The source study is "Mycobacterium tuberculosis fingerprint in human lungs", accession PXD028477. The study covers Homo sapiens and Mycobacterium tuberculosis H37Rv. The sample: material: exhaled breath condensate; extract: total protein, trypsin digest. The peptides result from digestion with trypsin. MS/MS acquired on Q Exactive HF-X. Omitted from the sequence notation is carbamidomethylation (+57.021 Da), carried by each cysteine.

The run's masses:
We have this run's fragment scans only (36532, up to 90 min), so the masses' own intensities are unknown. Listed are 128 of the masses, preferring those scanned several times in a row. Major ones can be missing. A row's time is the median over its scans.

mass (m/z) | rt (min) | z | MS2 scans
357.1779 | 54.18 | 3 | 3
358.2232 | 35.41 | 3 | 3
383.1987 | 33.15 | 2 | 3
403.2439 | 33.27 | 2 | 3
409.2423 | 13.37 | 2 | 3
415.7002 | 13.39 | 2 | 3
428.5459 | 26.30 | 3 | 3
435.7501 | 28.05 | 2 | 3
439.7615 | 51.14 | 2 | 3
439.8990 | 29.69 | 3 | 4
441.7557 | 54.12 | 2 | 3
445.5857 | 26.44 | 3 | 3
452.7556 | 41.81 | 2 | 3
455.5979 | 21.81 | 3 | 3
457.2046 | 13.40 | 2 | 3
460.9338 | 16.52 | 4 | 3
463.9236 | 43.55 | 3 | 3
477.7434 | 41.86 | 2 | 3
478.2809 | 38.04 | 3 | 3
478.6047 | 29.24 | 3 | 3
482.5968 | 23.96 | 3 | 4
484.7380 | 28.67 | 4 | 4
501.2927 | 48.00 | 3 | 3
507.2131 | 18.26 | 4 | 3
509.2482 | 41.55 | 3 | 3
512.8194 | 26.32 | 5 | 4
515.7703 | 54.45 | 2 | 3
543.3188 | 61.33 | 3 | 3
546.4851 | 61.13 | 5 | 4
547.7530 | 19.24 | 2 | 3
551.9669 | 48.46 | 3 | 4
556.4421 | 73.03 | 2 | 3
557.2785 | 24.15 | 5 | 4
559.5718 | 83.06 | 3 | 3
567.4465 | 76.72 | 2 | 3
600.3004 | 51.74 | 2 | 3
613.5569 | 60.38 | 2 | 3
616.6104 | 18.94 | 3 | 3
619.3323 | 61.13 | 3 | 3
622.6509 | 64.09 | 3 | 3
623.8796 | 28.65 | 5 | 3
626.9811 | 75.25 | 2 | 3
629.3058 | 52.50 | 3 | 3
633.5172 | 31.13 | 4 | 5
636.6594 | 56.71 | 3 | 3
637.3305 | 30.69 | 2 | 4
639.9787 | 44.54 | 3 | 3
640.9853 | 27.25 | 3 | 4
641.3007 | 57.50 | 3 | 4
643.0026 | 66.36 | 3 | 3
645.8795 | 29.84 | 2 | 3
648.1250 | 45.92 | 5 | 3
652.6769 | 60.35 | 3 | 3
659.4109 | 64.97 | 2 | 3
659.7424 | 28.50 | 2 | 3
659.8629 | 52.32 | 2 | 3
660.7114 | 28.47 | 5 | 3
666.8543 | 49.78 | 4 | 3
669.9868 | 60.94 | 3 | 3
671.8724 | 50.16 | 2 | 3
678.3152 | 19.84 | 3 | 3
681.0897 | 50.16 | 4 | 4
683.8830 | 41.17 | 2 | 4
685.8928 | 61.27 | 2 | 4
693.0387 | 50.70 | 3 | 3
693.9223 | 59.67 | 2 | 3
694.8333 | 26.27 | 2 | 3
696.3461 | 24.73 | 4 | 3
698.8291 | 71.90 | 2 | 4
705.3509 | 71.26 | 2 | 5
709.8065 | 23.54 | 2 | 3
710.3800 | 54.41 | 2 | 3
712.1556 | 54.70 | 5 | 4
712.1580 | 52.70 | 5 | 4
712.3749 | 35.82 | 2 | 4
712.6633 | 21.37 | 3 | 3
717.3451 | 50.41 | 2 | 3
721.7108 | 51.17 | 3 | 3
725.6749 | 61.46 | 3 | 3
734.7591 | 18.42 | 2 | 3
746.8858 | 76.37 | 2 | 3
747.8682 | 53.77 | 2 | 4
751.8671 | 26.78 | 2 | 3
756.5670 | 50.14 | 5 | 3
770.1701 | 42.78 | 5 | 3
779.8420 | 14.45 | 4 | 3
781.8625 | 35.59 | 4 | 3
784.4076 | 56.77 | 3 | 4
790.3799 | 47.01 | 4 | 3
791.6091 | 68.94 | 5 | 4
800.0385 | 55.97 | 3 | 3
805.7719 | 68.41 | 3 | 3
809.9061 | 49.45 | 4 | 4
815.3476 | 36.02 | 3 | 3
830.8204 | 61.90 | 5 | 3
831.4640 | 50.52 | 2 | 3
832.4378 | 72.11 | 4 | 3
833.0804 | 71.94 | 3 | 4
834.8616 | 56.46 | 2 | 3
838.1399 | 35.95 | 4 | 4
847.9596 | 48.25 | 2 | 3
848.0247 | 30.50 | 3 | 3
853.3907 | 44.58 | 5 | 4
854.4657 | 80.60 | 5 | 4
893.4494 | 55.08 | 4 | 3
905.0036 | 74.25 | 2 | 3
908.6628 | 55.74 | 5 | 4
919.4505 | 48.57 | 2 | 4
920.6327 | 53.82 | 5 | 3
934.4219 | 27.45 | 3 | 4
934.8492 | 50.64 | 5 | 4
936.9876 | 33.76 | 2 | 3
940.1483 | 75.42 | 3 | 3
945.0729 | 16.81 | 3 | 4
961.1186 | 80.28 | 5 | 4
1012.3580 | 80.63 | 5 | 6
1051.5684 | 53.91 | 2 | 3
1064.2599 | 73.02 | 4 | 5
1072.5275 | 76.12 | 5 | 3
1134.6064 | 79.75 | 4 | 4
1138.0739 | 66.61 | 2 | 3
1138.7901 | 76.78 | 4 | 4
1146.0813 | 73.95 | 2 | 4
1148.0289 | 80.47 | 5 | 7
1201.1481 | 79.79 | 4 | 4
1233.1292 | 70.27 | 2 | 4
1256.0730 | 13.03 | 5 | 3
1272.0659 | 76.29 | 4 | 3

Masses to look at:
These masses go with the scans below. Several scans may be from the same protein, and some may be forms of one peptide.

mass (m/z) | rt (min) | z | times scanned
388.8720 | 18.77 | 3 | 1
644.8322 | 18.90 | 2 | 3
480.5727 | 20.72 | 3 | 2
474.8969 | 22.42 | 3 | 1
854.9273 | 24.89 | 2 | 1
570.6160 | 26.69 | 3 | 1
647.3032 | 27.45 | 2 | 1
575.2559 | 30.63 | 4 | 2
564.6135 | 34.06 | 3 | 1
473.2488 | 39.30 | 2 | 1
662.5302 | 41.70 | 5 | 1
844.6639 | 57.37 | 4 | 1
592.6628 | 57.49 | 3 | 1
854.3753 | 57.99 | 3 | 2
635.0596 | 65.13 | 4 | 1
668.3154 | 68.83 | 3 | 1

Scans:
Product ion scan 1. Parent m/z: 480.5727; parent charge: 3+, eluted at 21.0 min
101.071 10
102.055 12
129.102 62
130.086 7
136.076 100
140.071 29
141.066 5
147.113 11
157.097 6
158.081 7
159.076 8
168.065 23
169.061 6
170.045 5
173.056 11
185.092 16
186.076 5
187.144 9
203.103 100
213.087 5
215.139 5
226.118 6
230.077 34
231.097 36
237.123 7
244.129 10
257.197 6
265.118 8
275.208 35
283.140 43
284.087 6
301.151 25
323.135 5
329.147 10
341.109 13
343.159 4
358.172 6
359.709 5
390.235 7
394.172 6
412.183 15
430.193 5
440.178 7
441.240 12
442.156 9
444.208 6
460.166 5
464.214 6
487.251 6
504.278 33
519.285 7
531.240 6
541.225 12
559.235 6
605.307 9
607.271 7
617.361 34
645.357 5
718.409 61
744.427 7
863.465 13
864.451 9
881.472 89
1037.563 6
Peak assignments: 203.103 a2 | 136.076 Imm-Y | 881.472 y7 | 129.102 y1-H2O | 718.409 y6 | 231.097 b2 | 275.208 y2 | 617.361 y5 | 230.077 int. ND | 504.278 y4 | 863.465 y7-H2O | 541.225 b6-H2O | 102.055 Imm-E | 441.240 y7^2+ | 147.113 y1 | 173.056 int. GD | 244.129 y4-NH3^2+ | 329.147 int. GDGV | 442.156 b5-H2O | 187.144 int. TL-CO | 864.451 y7-NH3 | 605.307 y11^2+ | 265.118 int. YT | 130.086 y1-NH3 | 237.123 int. YT-CO | 519.285 y9^2+ | 390.235 y3 | 487.251 y4-NH3 | 358.172 int. NDK | 444.208 int. TLND | 531.240 a6 | 157.097 int. GV | 1037.563 y9 | 559.235 b6 | 257.197 y2-H2O | 215.139 int. TL | 213.087 b2-H2O | 460.166 b5 | 359.709 y6^2+ | 343.159 int. LND
Interpretation: TEGDGVYTLNDKK
Certainty: 99%

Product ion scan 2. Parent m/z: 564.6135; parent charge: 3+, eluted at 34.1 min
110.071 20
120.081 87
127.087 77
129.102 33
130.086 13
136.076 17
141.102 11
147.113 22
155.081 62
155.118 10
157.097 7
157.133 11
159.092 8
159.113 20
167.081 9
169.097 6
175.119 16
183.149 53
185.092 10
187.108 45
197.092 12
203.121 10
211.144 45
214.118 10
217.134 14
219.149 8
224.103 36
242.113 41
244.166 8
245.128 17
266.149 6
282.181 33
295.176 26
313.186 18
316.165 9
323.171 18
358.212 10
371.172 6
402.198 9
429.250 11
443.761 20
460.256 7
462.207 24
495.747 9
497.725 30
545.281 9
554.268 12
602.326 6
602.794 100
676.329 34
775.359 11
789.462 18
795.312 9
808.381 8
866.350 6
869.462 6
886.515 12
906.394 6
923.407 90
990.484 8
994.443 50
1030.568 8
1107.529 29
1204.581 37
Peak assignments: 602.794 y11^2+ | 923.407 y8 | 120.081 Imm-F | 127.087 a2 | 155.081 b2 | 994.443 y9 | 1204.581 y11 | 224.103 b3-H2O | 676.329 y12^2+ | 497.725 y9^2+ | 1107.529 y10 | 462.207 y8^2+ | 554.268 y10^2+
Interpretation: GPSVFPLAPCSRSTSE
Certainty: 85%
Next best: something else (15%)

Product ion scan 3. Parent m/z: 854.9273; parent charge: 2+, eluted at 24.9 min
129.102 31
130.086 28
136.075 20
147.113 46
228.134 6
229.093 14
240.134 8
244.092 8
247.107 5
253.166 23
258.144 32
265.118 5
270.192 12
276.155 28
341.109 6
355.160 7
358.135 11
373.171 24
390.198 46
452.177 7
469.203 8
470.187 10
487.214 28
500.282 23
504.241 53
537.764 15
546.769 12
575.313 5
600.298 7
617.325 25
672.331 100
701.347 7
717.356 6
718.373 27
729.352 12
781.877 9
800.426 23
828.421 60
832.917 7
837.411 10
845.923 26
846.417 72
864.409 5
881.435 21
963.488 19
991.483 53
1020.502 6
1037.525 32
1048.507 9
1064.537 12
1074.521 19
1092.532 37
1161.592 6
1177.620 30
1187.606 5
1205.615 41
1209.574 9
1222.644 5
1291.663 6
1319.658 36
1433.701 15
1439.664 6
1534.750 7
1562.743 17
Peak assignments: 672.331 b6 | 846.417 precursor-NH3^2+ | 828.421 b8 | 504.241 y4 | 991.483 b9 | 147.113 y1 | 390.198 y3 | 1205.615 b11 | 1092.532 b10 | 1319.658 b12 | 258.144 y2-H2O | 1037.525 y9 | 129.102 y1-H2O | 1177.620 a11 | 487.214 y4-NH3 | 276.155 y2 | 130.086 y1-NH3 | 718.373 y6 | 845.923 precursor-H2O^2+ | 617.325 y5 | 373.171 y3-NH3 | 800.426 a8 | 500.282 b4 | 253.166 b2-NH3 | 881.435 y7 | 136.075 Imm-Y | 1074.521 b10-H2O | 963.488 a9 | 1562.743 b14 | 537.764 b10-H2O^2+ | 1433.701 b13 | 229.093 int. NN | 729.352 b7 | 270.192 b2 | 1064.537 a10 | 546.769 b10^2+ | 358.135 int. NNE | 1209.574 y11 | 781.877 b14^2+ | 244.092 int. NE | 600.298 y5-NH3 | 701.347 y6-NH3 | 1534.750 a14 | 717.356 b13^2+ | 1439.664 y13 | 1020.502 y9-NH3 | 1291.663 a12 | 228.134 int. LN | 247.107 int. YT-H2O | 864.409 y7-NH3 | 1187.606 b11-H2O | 265.118 int. YT
Interpretation: LRTEGDGVYTLNNEK
Certainty: 99%

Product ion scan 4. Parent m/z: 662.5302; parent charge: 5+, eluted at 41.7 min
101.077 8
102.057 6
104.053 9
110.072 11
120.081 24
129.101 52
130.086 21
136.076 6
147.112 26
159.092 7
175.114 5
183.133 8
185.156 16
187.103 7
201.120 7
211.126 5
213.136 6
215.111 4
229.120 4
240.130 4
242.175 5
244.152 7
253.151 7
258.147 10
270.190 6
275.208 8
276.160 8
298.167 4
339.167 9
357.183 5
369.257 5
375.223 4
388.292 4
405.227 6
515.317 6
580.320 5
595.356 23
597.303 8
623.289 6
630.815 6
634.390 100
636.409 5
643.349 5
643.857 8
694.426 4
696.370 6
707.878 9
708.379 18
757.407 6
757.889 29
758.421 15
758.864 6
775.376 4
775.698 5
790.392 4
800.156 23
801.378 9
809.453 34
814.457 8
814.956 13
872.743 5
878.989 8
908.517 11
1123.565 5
Peak assignments: none made
Interpretation: not identified

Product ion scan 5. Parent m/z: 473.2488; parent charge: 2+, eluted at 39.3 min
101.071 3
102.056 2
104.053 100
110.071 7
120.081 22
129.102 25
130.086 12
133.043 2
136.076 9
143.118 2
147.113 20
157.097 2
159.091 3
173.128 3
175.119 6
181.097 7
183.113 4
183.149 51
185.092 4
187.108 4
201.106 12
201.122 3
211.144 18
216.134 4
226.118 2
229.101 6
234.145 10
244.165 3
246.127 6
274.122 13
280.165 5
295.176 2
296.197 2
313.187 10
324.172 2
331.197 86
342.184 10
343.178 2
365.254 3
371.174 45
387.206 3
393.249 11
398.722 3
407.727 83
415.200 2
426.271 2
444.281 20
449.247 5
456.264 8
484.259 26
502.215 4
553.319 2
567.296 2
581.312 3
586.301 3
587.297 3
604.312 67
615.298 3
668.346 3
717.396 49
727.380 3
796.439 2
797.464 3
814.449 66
Peak assignments: 104.053 Imm-M | 331.197 y3 | 407.727 y7^2+ | 604.312 y5 | 814.449 y7 | 183.149 int. PI-CO | 717.396 y6 | 371.174 int. PIC | 484.259 int. PICL | 129.102 y1-H2O | 147.113 y1 | 444.281 y4 | 211.144 int. PI | 274.122 int. IC | 130.086 y1-NH3 | 201.106 a2 | 313.187 y3-H2O | 234.145 y2 | 342.184 b3 | 229.101 b2 | 246.127 int. IC-CO | 502.215 b4 | 216.134 y2-H2O | 185.092 int. PS | 668.346 int. PICLPS | 387.206 int. ICL | 586.301 y5-H2O | 615.298 b5 | 398.722 y7-H2O^2+ | 581.312 int. PICLP | 133.043 Imm-C(cam) | 426.271 y4-H2O | 157.097 int. PS-CO | 796.439 y7-H2O | 324.172 b3-H2O
Interpretation: MPICLPSK
Certainty: 99%

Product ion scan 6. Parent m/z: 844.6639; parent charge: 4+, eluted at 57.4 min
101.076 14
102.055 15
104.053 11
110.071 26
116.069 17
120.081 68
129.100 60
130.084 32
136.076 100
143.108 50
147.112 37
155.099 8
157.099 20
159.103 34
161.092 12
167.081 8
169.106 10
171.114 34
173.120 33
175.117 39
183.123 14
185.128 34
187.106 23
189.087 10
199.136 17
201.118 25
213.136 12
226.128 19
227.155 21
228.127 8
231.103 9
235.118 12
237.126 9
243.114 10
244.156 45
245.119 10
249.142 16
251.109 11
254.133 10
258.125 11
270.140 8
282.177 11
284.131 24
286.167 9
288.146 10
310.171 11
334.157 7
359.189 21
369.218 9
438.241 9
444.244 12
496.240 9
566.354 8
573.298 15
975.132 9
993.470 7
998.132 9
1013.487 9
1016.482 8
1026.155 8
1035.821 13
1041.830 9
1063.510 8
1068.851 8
Peak assignments: none made
Interpretation: not identified

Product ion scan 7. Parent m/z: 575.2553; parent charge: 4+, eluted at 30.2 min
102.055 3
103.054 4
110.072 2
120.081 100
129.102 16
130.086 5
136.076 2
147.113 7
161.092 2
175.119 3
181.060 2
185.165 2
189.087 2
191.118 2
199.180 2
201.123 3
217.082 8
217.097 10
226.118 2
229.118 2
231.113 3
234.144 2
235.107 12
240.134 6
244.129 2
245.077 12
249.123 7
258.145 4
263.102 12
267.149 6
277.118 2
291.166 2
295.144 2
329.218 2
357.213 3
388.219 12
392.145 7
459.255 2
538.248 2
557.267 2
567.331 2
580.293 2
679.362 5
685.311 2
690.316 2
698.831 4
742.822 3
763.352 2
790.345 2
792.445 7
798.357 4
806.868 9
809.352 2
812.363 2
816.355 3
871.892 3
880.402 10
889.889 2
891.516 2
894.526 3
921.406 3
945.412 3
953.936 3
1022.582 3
Peak assignments: none made
Interpretation: unknown

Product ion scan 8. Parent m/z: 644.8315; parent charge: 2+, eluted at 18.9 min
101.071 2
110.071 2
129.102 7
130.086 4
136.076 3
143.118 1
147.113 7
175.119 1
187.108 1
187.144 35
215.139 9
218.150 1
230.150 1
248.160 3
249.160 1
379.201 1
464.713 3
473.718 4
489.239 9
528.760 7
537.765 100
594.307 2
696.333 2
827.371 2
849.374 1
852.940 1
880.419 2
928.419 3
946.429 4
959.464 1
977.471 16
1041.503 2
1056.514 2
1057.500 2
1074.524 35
Peak assignments: 537.765 y9^2+ | 187.144 a2 | 1074.524 y9 | 977.471 y8 | 489.239 y8^2+ | 215.139 b2 | 528.760 y9-H2O^2+ | 129.102 y1-H2O | 147.113 y1 | 130.086 y1-NH3 | 248.160 y2 | 696.333 int. PPSREE | 1056.514 y9-H2O | 880.419 y7 | 1057.500 y9-NH3 | 1041.503 b9 | 594.307 y10^2+ | 959.464 y8-H2O | 379.201 y3 | 230.150 y2-H2O
Interpretation: TLPPSREEMTK
Certainty: 99%

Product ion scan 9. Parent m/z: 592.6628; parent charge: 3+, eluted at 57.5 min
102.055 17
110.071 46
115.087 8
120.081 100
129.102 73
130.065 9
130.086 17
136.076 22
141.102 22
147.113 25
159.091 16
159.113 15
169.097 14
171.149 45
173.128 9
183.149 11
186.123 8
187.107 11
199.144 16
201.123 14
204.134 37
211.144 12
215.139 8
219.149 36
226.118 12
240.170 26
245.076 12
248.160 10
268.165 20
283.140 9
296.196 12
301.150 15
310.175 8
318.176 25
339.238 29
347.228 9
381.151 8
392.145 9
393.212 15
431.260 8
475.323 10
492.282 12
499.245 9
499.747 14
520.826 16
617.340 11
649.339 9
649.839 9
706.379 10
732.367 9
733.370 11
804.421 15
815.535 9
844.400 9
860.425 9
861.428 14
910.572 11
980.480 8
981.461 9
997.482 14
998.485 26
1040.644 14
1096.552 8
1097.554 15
Peak assignments: 129.102 y1-H2O | 110.071 Imm-H | 171.149 a2 | 204.134 y2 | 147.113 y1 | 318.176 y3 | 268.165 b3-H2O | 130.086 y1-NH3 | 199.144 b2 | 159.091 Imm-W | 301.150 y3-NH3 | 997.482 y8 | 296.196 int. VLT[-18.0106] | 187.107 y2-NH3 | 617.340 y5 | 499.245 y8^2+ | 860.425 y7 | 732.367 y6 | 381.151 int. HQD | 186.123 y2-H2O | 1096.552 y9 | 431.260 y4
Interpretation: VVSVLT[-18.0106]VVHQDWLNGK
Certainty: 45%
Next best: VVS[-18.0106]VLTVVHQDWLNGK (40%); something else (15%)

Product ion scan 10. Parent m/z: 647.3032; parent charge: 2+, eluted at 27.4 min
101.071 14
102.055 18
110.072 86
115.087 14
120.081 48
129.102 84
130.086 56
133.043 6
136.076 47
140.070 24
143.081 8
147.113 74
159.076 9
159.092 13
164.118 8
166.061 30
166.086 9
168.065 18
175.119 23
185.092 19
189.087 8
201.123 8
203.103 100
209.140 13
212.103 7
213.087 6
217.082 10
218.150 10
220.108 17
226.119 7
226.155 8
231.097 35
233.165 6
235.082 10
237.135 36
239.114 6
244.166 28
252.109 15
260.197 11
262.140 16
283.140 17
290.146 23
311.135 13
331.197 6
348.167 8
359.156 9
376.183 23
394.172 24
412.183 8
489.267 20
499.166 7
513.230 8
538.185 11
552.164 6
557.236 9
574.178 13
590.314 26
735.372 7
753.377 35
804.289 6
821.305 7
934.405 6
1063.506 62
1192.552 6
Peak assignments: 203.103 a2 | 129.102 y1-H2O | 147.113 y1 | 1063.506 y10 | 130.086 y1-NH3 | 136.076 Imm-Y | 231.097 b2 | 753.377 y6 | 590.314 y5 | 376.183 y3 | 489.267 y4 | 102.055 Imm-E | 262.140 y2 | 311.135 int. GD[-18.0106]GV | 359.156 y3-NH3 | 735.372 y6-H2O | 1192.552 y11 | 213.087 b2-H2O
Interpretation: TEGD[-18.0106]GVYTLNDK
Certainty: 85%
Next best: something else (15%)

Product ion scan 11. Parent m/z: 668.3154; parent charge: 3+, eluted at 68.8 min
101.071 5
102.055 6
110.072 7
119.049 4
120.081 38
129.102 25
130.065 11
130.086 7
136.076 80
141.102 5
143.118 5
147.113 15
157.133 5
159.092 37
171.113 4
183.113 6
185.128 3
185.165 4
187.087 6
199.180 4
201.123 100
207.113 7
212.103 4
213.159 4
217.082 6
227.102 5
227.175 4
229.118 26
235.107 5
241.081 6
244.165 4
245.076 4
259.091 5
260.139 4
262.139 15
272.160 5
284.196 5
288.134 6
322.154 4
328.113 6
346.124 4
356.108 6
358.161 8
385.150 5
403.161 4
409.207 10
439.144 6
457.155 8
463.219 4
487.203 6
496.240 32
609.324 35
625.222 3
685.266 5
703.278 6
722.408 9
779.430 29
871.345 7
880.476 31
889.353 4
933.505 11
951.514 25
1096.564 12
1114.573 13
Peak assignments: 201.123 a2 | 136.076 Imm-Y | 120.081 Imm-F | 159.092 Imm-W | 609.324 y5 | 496.240 y4 | 880.476 y8 | 779.430 y7 | 229.118 b2 | 129.102 y1-H2O | 951.514 y9 | 262.139 y2 | 147.113 y1 | 1114.573 y10 | 1096.564 y10-H2O | 933.505 y9-H2O | 409.207 y3 | 722.408 y6 | 358.161 b3 | 871.345 b7-H2O | 207.113 int. YA-CO | 130.086 y1-NH3 | 328.113 int. EDT-H2O | 288.134 int. TW | 217.082 int. DT | 487.203 b4 | 241.081 int. EE-H2O | 703.278 b6 | 102.055 Imm-E | 143.118 int. GI-CO | 259.091 int. EE | 385.150 int. DTW-H2O | 272.160 int. TGI | 235.107 int. YA | 284.196 int. GIL | 685.266 b6-H2O | 346.124 int. EDT | 463.219 int. LSFD | 199.180 int. IL-CO | 889.353 b7 | 403.161 int. DTW | 245.076 int. ED | 171.113 int. GI | 260.139 int. TW-CO | 227.175 int. IL
Interpretation: DLEEDTWYATGILSFDK
Certainty: 99%

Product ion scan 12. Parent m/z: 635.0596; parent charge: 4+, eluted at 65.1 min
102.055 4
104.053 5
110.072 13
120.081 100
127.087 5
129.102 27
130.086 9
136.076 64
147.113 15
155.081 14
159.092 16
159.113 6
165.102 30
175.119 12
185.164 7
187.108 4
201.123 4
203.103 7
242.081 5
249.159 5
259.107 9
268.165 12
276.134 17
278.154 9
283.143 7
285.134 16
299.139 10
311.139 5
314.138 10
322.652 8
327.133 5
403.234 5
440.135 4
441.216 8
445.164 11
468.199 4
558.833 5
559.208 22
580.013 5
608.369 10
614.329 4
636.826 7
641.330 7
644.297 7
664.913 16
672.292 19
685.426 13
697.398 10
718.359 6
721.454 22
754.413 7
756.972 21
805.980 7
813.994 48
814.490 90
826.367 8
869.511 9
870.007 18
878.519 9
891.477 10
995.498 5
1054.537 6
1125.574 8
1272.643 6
Peak assignments: 120.081 Imm-F | 136.076 Imm-Y | 129.102 y1-H2O | 559.208 b4 | 672.292 b5 | 285.134 b2 | 147.113 y1 | 110.072 Imm-H | 268.165 int. IPG | 445.164 b3 | 891.477 y7 | 278.154 y2 | 130.086 y1-NH3 | 1125.574 y9 | 826.367 b7 | 441.216 y3 | 641.330 y5 | 644.297 a5 | 636.826 y10^2+ | 754.413 y6 | 1054.537 y8 | 1272.643 y10 | 718.359 y11^2+ | 104.053 Imm-M
Interpretation: FHCNIPGLYYFAYHITVYMK
Certainty: 99%

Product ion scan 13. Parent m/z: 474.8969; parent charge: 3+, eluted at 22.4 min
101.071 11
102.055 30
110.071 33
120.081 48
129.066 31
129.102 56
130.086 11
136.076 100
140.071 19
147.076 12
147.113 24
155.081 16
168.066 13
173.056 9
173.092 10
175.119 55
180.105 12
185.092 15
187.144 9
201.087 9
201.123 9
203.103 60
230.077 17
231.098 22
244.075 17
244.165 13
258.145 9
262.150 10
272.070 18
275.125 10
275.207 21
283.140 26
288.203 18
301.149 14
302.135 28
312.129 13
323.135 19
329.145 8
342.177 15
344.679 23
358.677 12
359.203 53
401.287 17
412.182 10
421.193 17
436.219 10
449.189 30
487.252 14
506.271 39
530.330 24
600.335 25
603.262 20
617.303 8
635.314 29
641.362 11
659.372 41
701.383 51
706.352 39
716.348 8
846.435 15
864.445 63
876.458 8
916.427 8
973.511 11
Relative to scan 1, this peptide measures about 17.03 Da lighter. Recurring here: scan 1's b2, y1 and y2. Shifted by that mass: that scan's y4 to 487.252, y5 to 600.335, y6 to 701.383, y7 to 864.445.
Peak assignments: 136.076 Imm-Y | 864.445 y7 | 203.103 a2 | 129.102 y1-H2O | 701.383 y6 | 102.055 Imm-E | 600.335 y5 | 147.113 y1 | 231.098 b2 | 275.207 y2 | 230.077 int. GDG | 846.435 y7-H2O | 487.252 y4 | 130.086 y1-NH3 | 329.145 int. GDGV
Interpretation: TEGDGVYTLN[-17.0265]DKK
Certainty: 70%
Next best: something else (30%)

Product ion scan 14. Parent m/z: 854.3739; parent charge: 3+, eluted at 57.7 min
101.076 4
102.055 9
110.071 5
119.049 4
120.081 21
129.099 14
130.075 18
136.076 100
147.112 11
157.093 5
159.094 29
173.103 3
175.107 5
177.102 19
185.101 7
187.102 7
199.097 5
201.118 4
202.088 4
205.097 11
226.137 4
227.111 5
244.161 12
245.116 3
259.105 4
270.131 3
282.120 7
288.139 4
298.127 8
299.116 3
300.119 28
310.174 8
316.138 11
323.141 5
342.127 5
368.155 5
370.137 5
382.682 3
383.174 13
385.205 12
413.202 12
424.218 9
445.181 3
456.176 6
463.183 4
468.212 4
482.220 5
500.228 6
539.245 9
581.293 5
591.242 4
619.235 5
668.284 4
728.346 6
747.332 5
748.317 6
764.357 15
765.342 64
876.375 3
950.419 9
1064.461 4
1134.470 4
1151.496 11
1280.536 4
Peak assignments: 136.076 Imm-Y | 765.342 y6 | 159.094 Imm-W | 300.119 int. PSD | 120.081 Imm-F | 177.102 a2 | 383.174 y6^2+ | 413.202 int. PSDI | 147.112 y1 | 205.097 b2 | 1151.496 y10 | 424.218 y3 | 102.055 Imm-E | 539.245 y4 | 950.419 y8 | 310.174 y2 | 748.317 y6-NH3 | 368.155 b3 | 747.332 y6-H2O | 342.127 int. PEN[+0.9840] | 619.235 int. PEN[+0.9840]NY | 668.284 y5 | 1064.461 y9 | 1134.470 y10-NH3 | 1280.536 y11 | 463.183 int. YPSD | 259.105 int. SNG | 876.375 y7-NH3
Interpretation: GFYPSDISVEWESNGQPEN[+0.9840]NYK
Certainty: 95%

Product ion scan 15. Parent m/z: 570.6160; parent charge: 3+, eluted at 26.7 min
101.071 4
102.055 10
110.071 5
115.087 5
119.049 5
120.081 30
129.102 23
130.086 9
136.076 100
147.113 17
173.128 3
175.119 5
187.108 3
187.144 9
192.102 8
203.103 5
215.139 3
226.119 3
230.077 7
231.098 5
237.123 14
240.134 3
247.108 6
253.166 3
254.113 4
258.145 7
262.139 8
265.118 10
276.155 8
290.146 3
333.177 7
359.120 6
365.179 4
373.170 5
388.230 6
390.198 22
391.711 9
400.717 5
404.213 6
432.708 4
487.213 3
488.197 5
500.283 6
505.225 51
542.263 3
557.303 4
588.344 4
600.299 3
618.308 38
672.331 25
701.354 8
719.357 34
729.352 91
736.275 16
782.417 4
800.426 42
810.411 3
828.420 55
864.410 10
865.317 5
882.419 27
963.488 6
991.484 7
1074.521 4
Against scan 3, this peptide measures about 0.99 Da heavier. The peaks in common include that scan's b4, b6, b7, b8, b9, y1, y2 and y3. Shifted by that mass: that scan's y4 to 505.225, y5 to 618.308, y6 to 719.357, y7 to 882.419.
Peak assignments: 136.076 Imm-Y | 729.352 b7 | 828.420 b8 | 505.225 y4 | 800.426 a8 | 618.308 y5 | 719.357 y6 | 882.419 y7 | 672.331 b6 | 129.102 y1-H2O | 390.198 y3 | 147.113 y1 | 237.123 int. YT-CO | 265.118 int. YT | 102.055 Imm-E | 864.410 y7-H2O | 187.144 int. TL-CO | 130.086 y1-NH3 | 701.354 a7 | 276.155 y2 | 258.145 y2-H2O | 230.077 int. N[+0.9840]N | 991.484 b9 | 359.120 int. N[+0.9840]NE | 500.283 b4 | 247.108 int. YT-H2O | 963.488 a9 | 203.103 int. TE-CO | 231.098 int. TE | 488.197 y4-NH3 | 373.170 y3-NH3 | 365.179 b7^2+ | 557.303 b5 | 1074.521 b10-H2O | 432.708 y7-H2O^2+ | 253.166 b2-NH3 | 600.299 y5-H2O | 810.411 b8-H2O | 487.213 y4-H2O | 215.139 int. TL
Interpretation: LRTEGDGVYTLN[+0.9840]NEK
Certainty: 98%

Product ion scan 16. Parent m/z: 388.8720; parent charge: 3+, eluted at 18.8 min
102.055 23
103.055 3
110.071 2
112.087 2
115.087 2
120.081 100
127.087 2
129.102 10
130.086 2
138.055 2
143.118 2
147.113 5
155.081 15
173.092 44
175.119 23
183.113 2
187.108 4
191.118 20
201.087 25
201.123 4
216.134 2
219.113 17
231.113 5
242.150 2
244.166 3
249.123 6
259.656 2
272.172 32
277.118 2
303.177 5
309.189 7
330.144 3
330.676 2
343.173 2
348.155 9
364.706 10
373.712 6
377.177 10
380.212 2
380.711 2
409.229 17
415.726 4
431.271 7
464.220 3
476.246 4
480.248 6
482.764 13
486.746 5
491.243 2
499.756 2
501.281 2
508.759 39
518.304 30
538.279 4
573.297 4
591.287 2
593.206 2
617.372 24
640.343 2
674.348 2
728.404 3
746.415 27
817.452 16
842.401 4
Peak assignments: none made
Interpretation: no confident match

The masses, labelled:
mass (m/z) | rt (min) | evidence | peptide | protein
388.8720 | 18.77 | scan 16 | unlabelled | -
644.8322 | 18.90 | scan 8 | TLPPSREEMTK | IGHG2 (or a close relative)
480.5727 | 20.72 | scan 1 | TEGDGVYTLNDKK | HP (or a close relative)
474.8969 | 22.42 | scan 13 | TEGDGVYTLN[-17.0265]DKK (uncertain) | HP (or a close relative), if the peptide is right
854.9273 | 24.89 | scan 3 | LRTEGDGVYTLNNEK | HP
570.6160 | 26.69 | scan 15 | LRTEGDGVYTLN[+0.9840]NEK | HP
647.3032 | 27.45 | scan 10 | TEGD[-18.0106]GVYTLNDK | HP (or a close relative)
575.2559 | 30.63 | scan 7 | unlabelled | -
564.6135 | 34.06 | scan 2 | GPSVFPLAPCSRSTSE | IGHG2 (or a close relative)
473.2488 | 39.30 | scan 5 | MPICLPSK | HP (or a close relative)
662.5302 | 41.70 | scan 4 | unlabelled | -
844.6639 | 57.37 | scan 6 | unlabelled | -
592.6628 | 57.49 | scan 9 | VVSVLT[-18.0106]VVHQDWLNGK (site uncertain) | IGHG2
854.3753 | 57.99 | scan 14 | GFYPSDISVEWESNGQPEN[+0.9840]NYK | IGHG2
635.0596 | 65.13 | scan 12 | FHCNIPGLYYFAYHITVYMK | ADIPOQ
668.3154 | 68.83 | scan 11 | DLEEDTWYATGILSFDK | HP

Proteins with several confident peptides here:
- Scans 1, 3, 5, 10, 11 and 15: 5 peptides of Haptoglobin (HP, P00738). These scans cover residues 60-72, 117-131, 263-270 and 363-379 of its 406 residues. 3 of the peptides could also come from a close relative. Scan 13 may belong here too.
- Scans 2, 8, 9 and 14: 4 peptides of Immunoglobulin heavy constant gamma 2 (IGHG2, P01859). These scans cover residues 5-20, 181-196, 229-239 and 250-271 of its 395 residues. 2 of the peptides could also come from a close relative.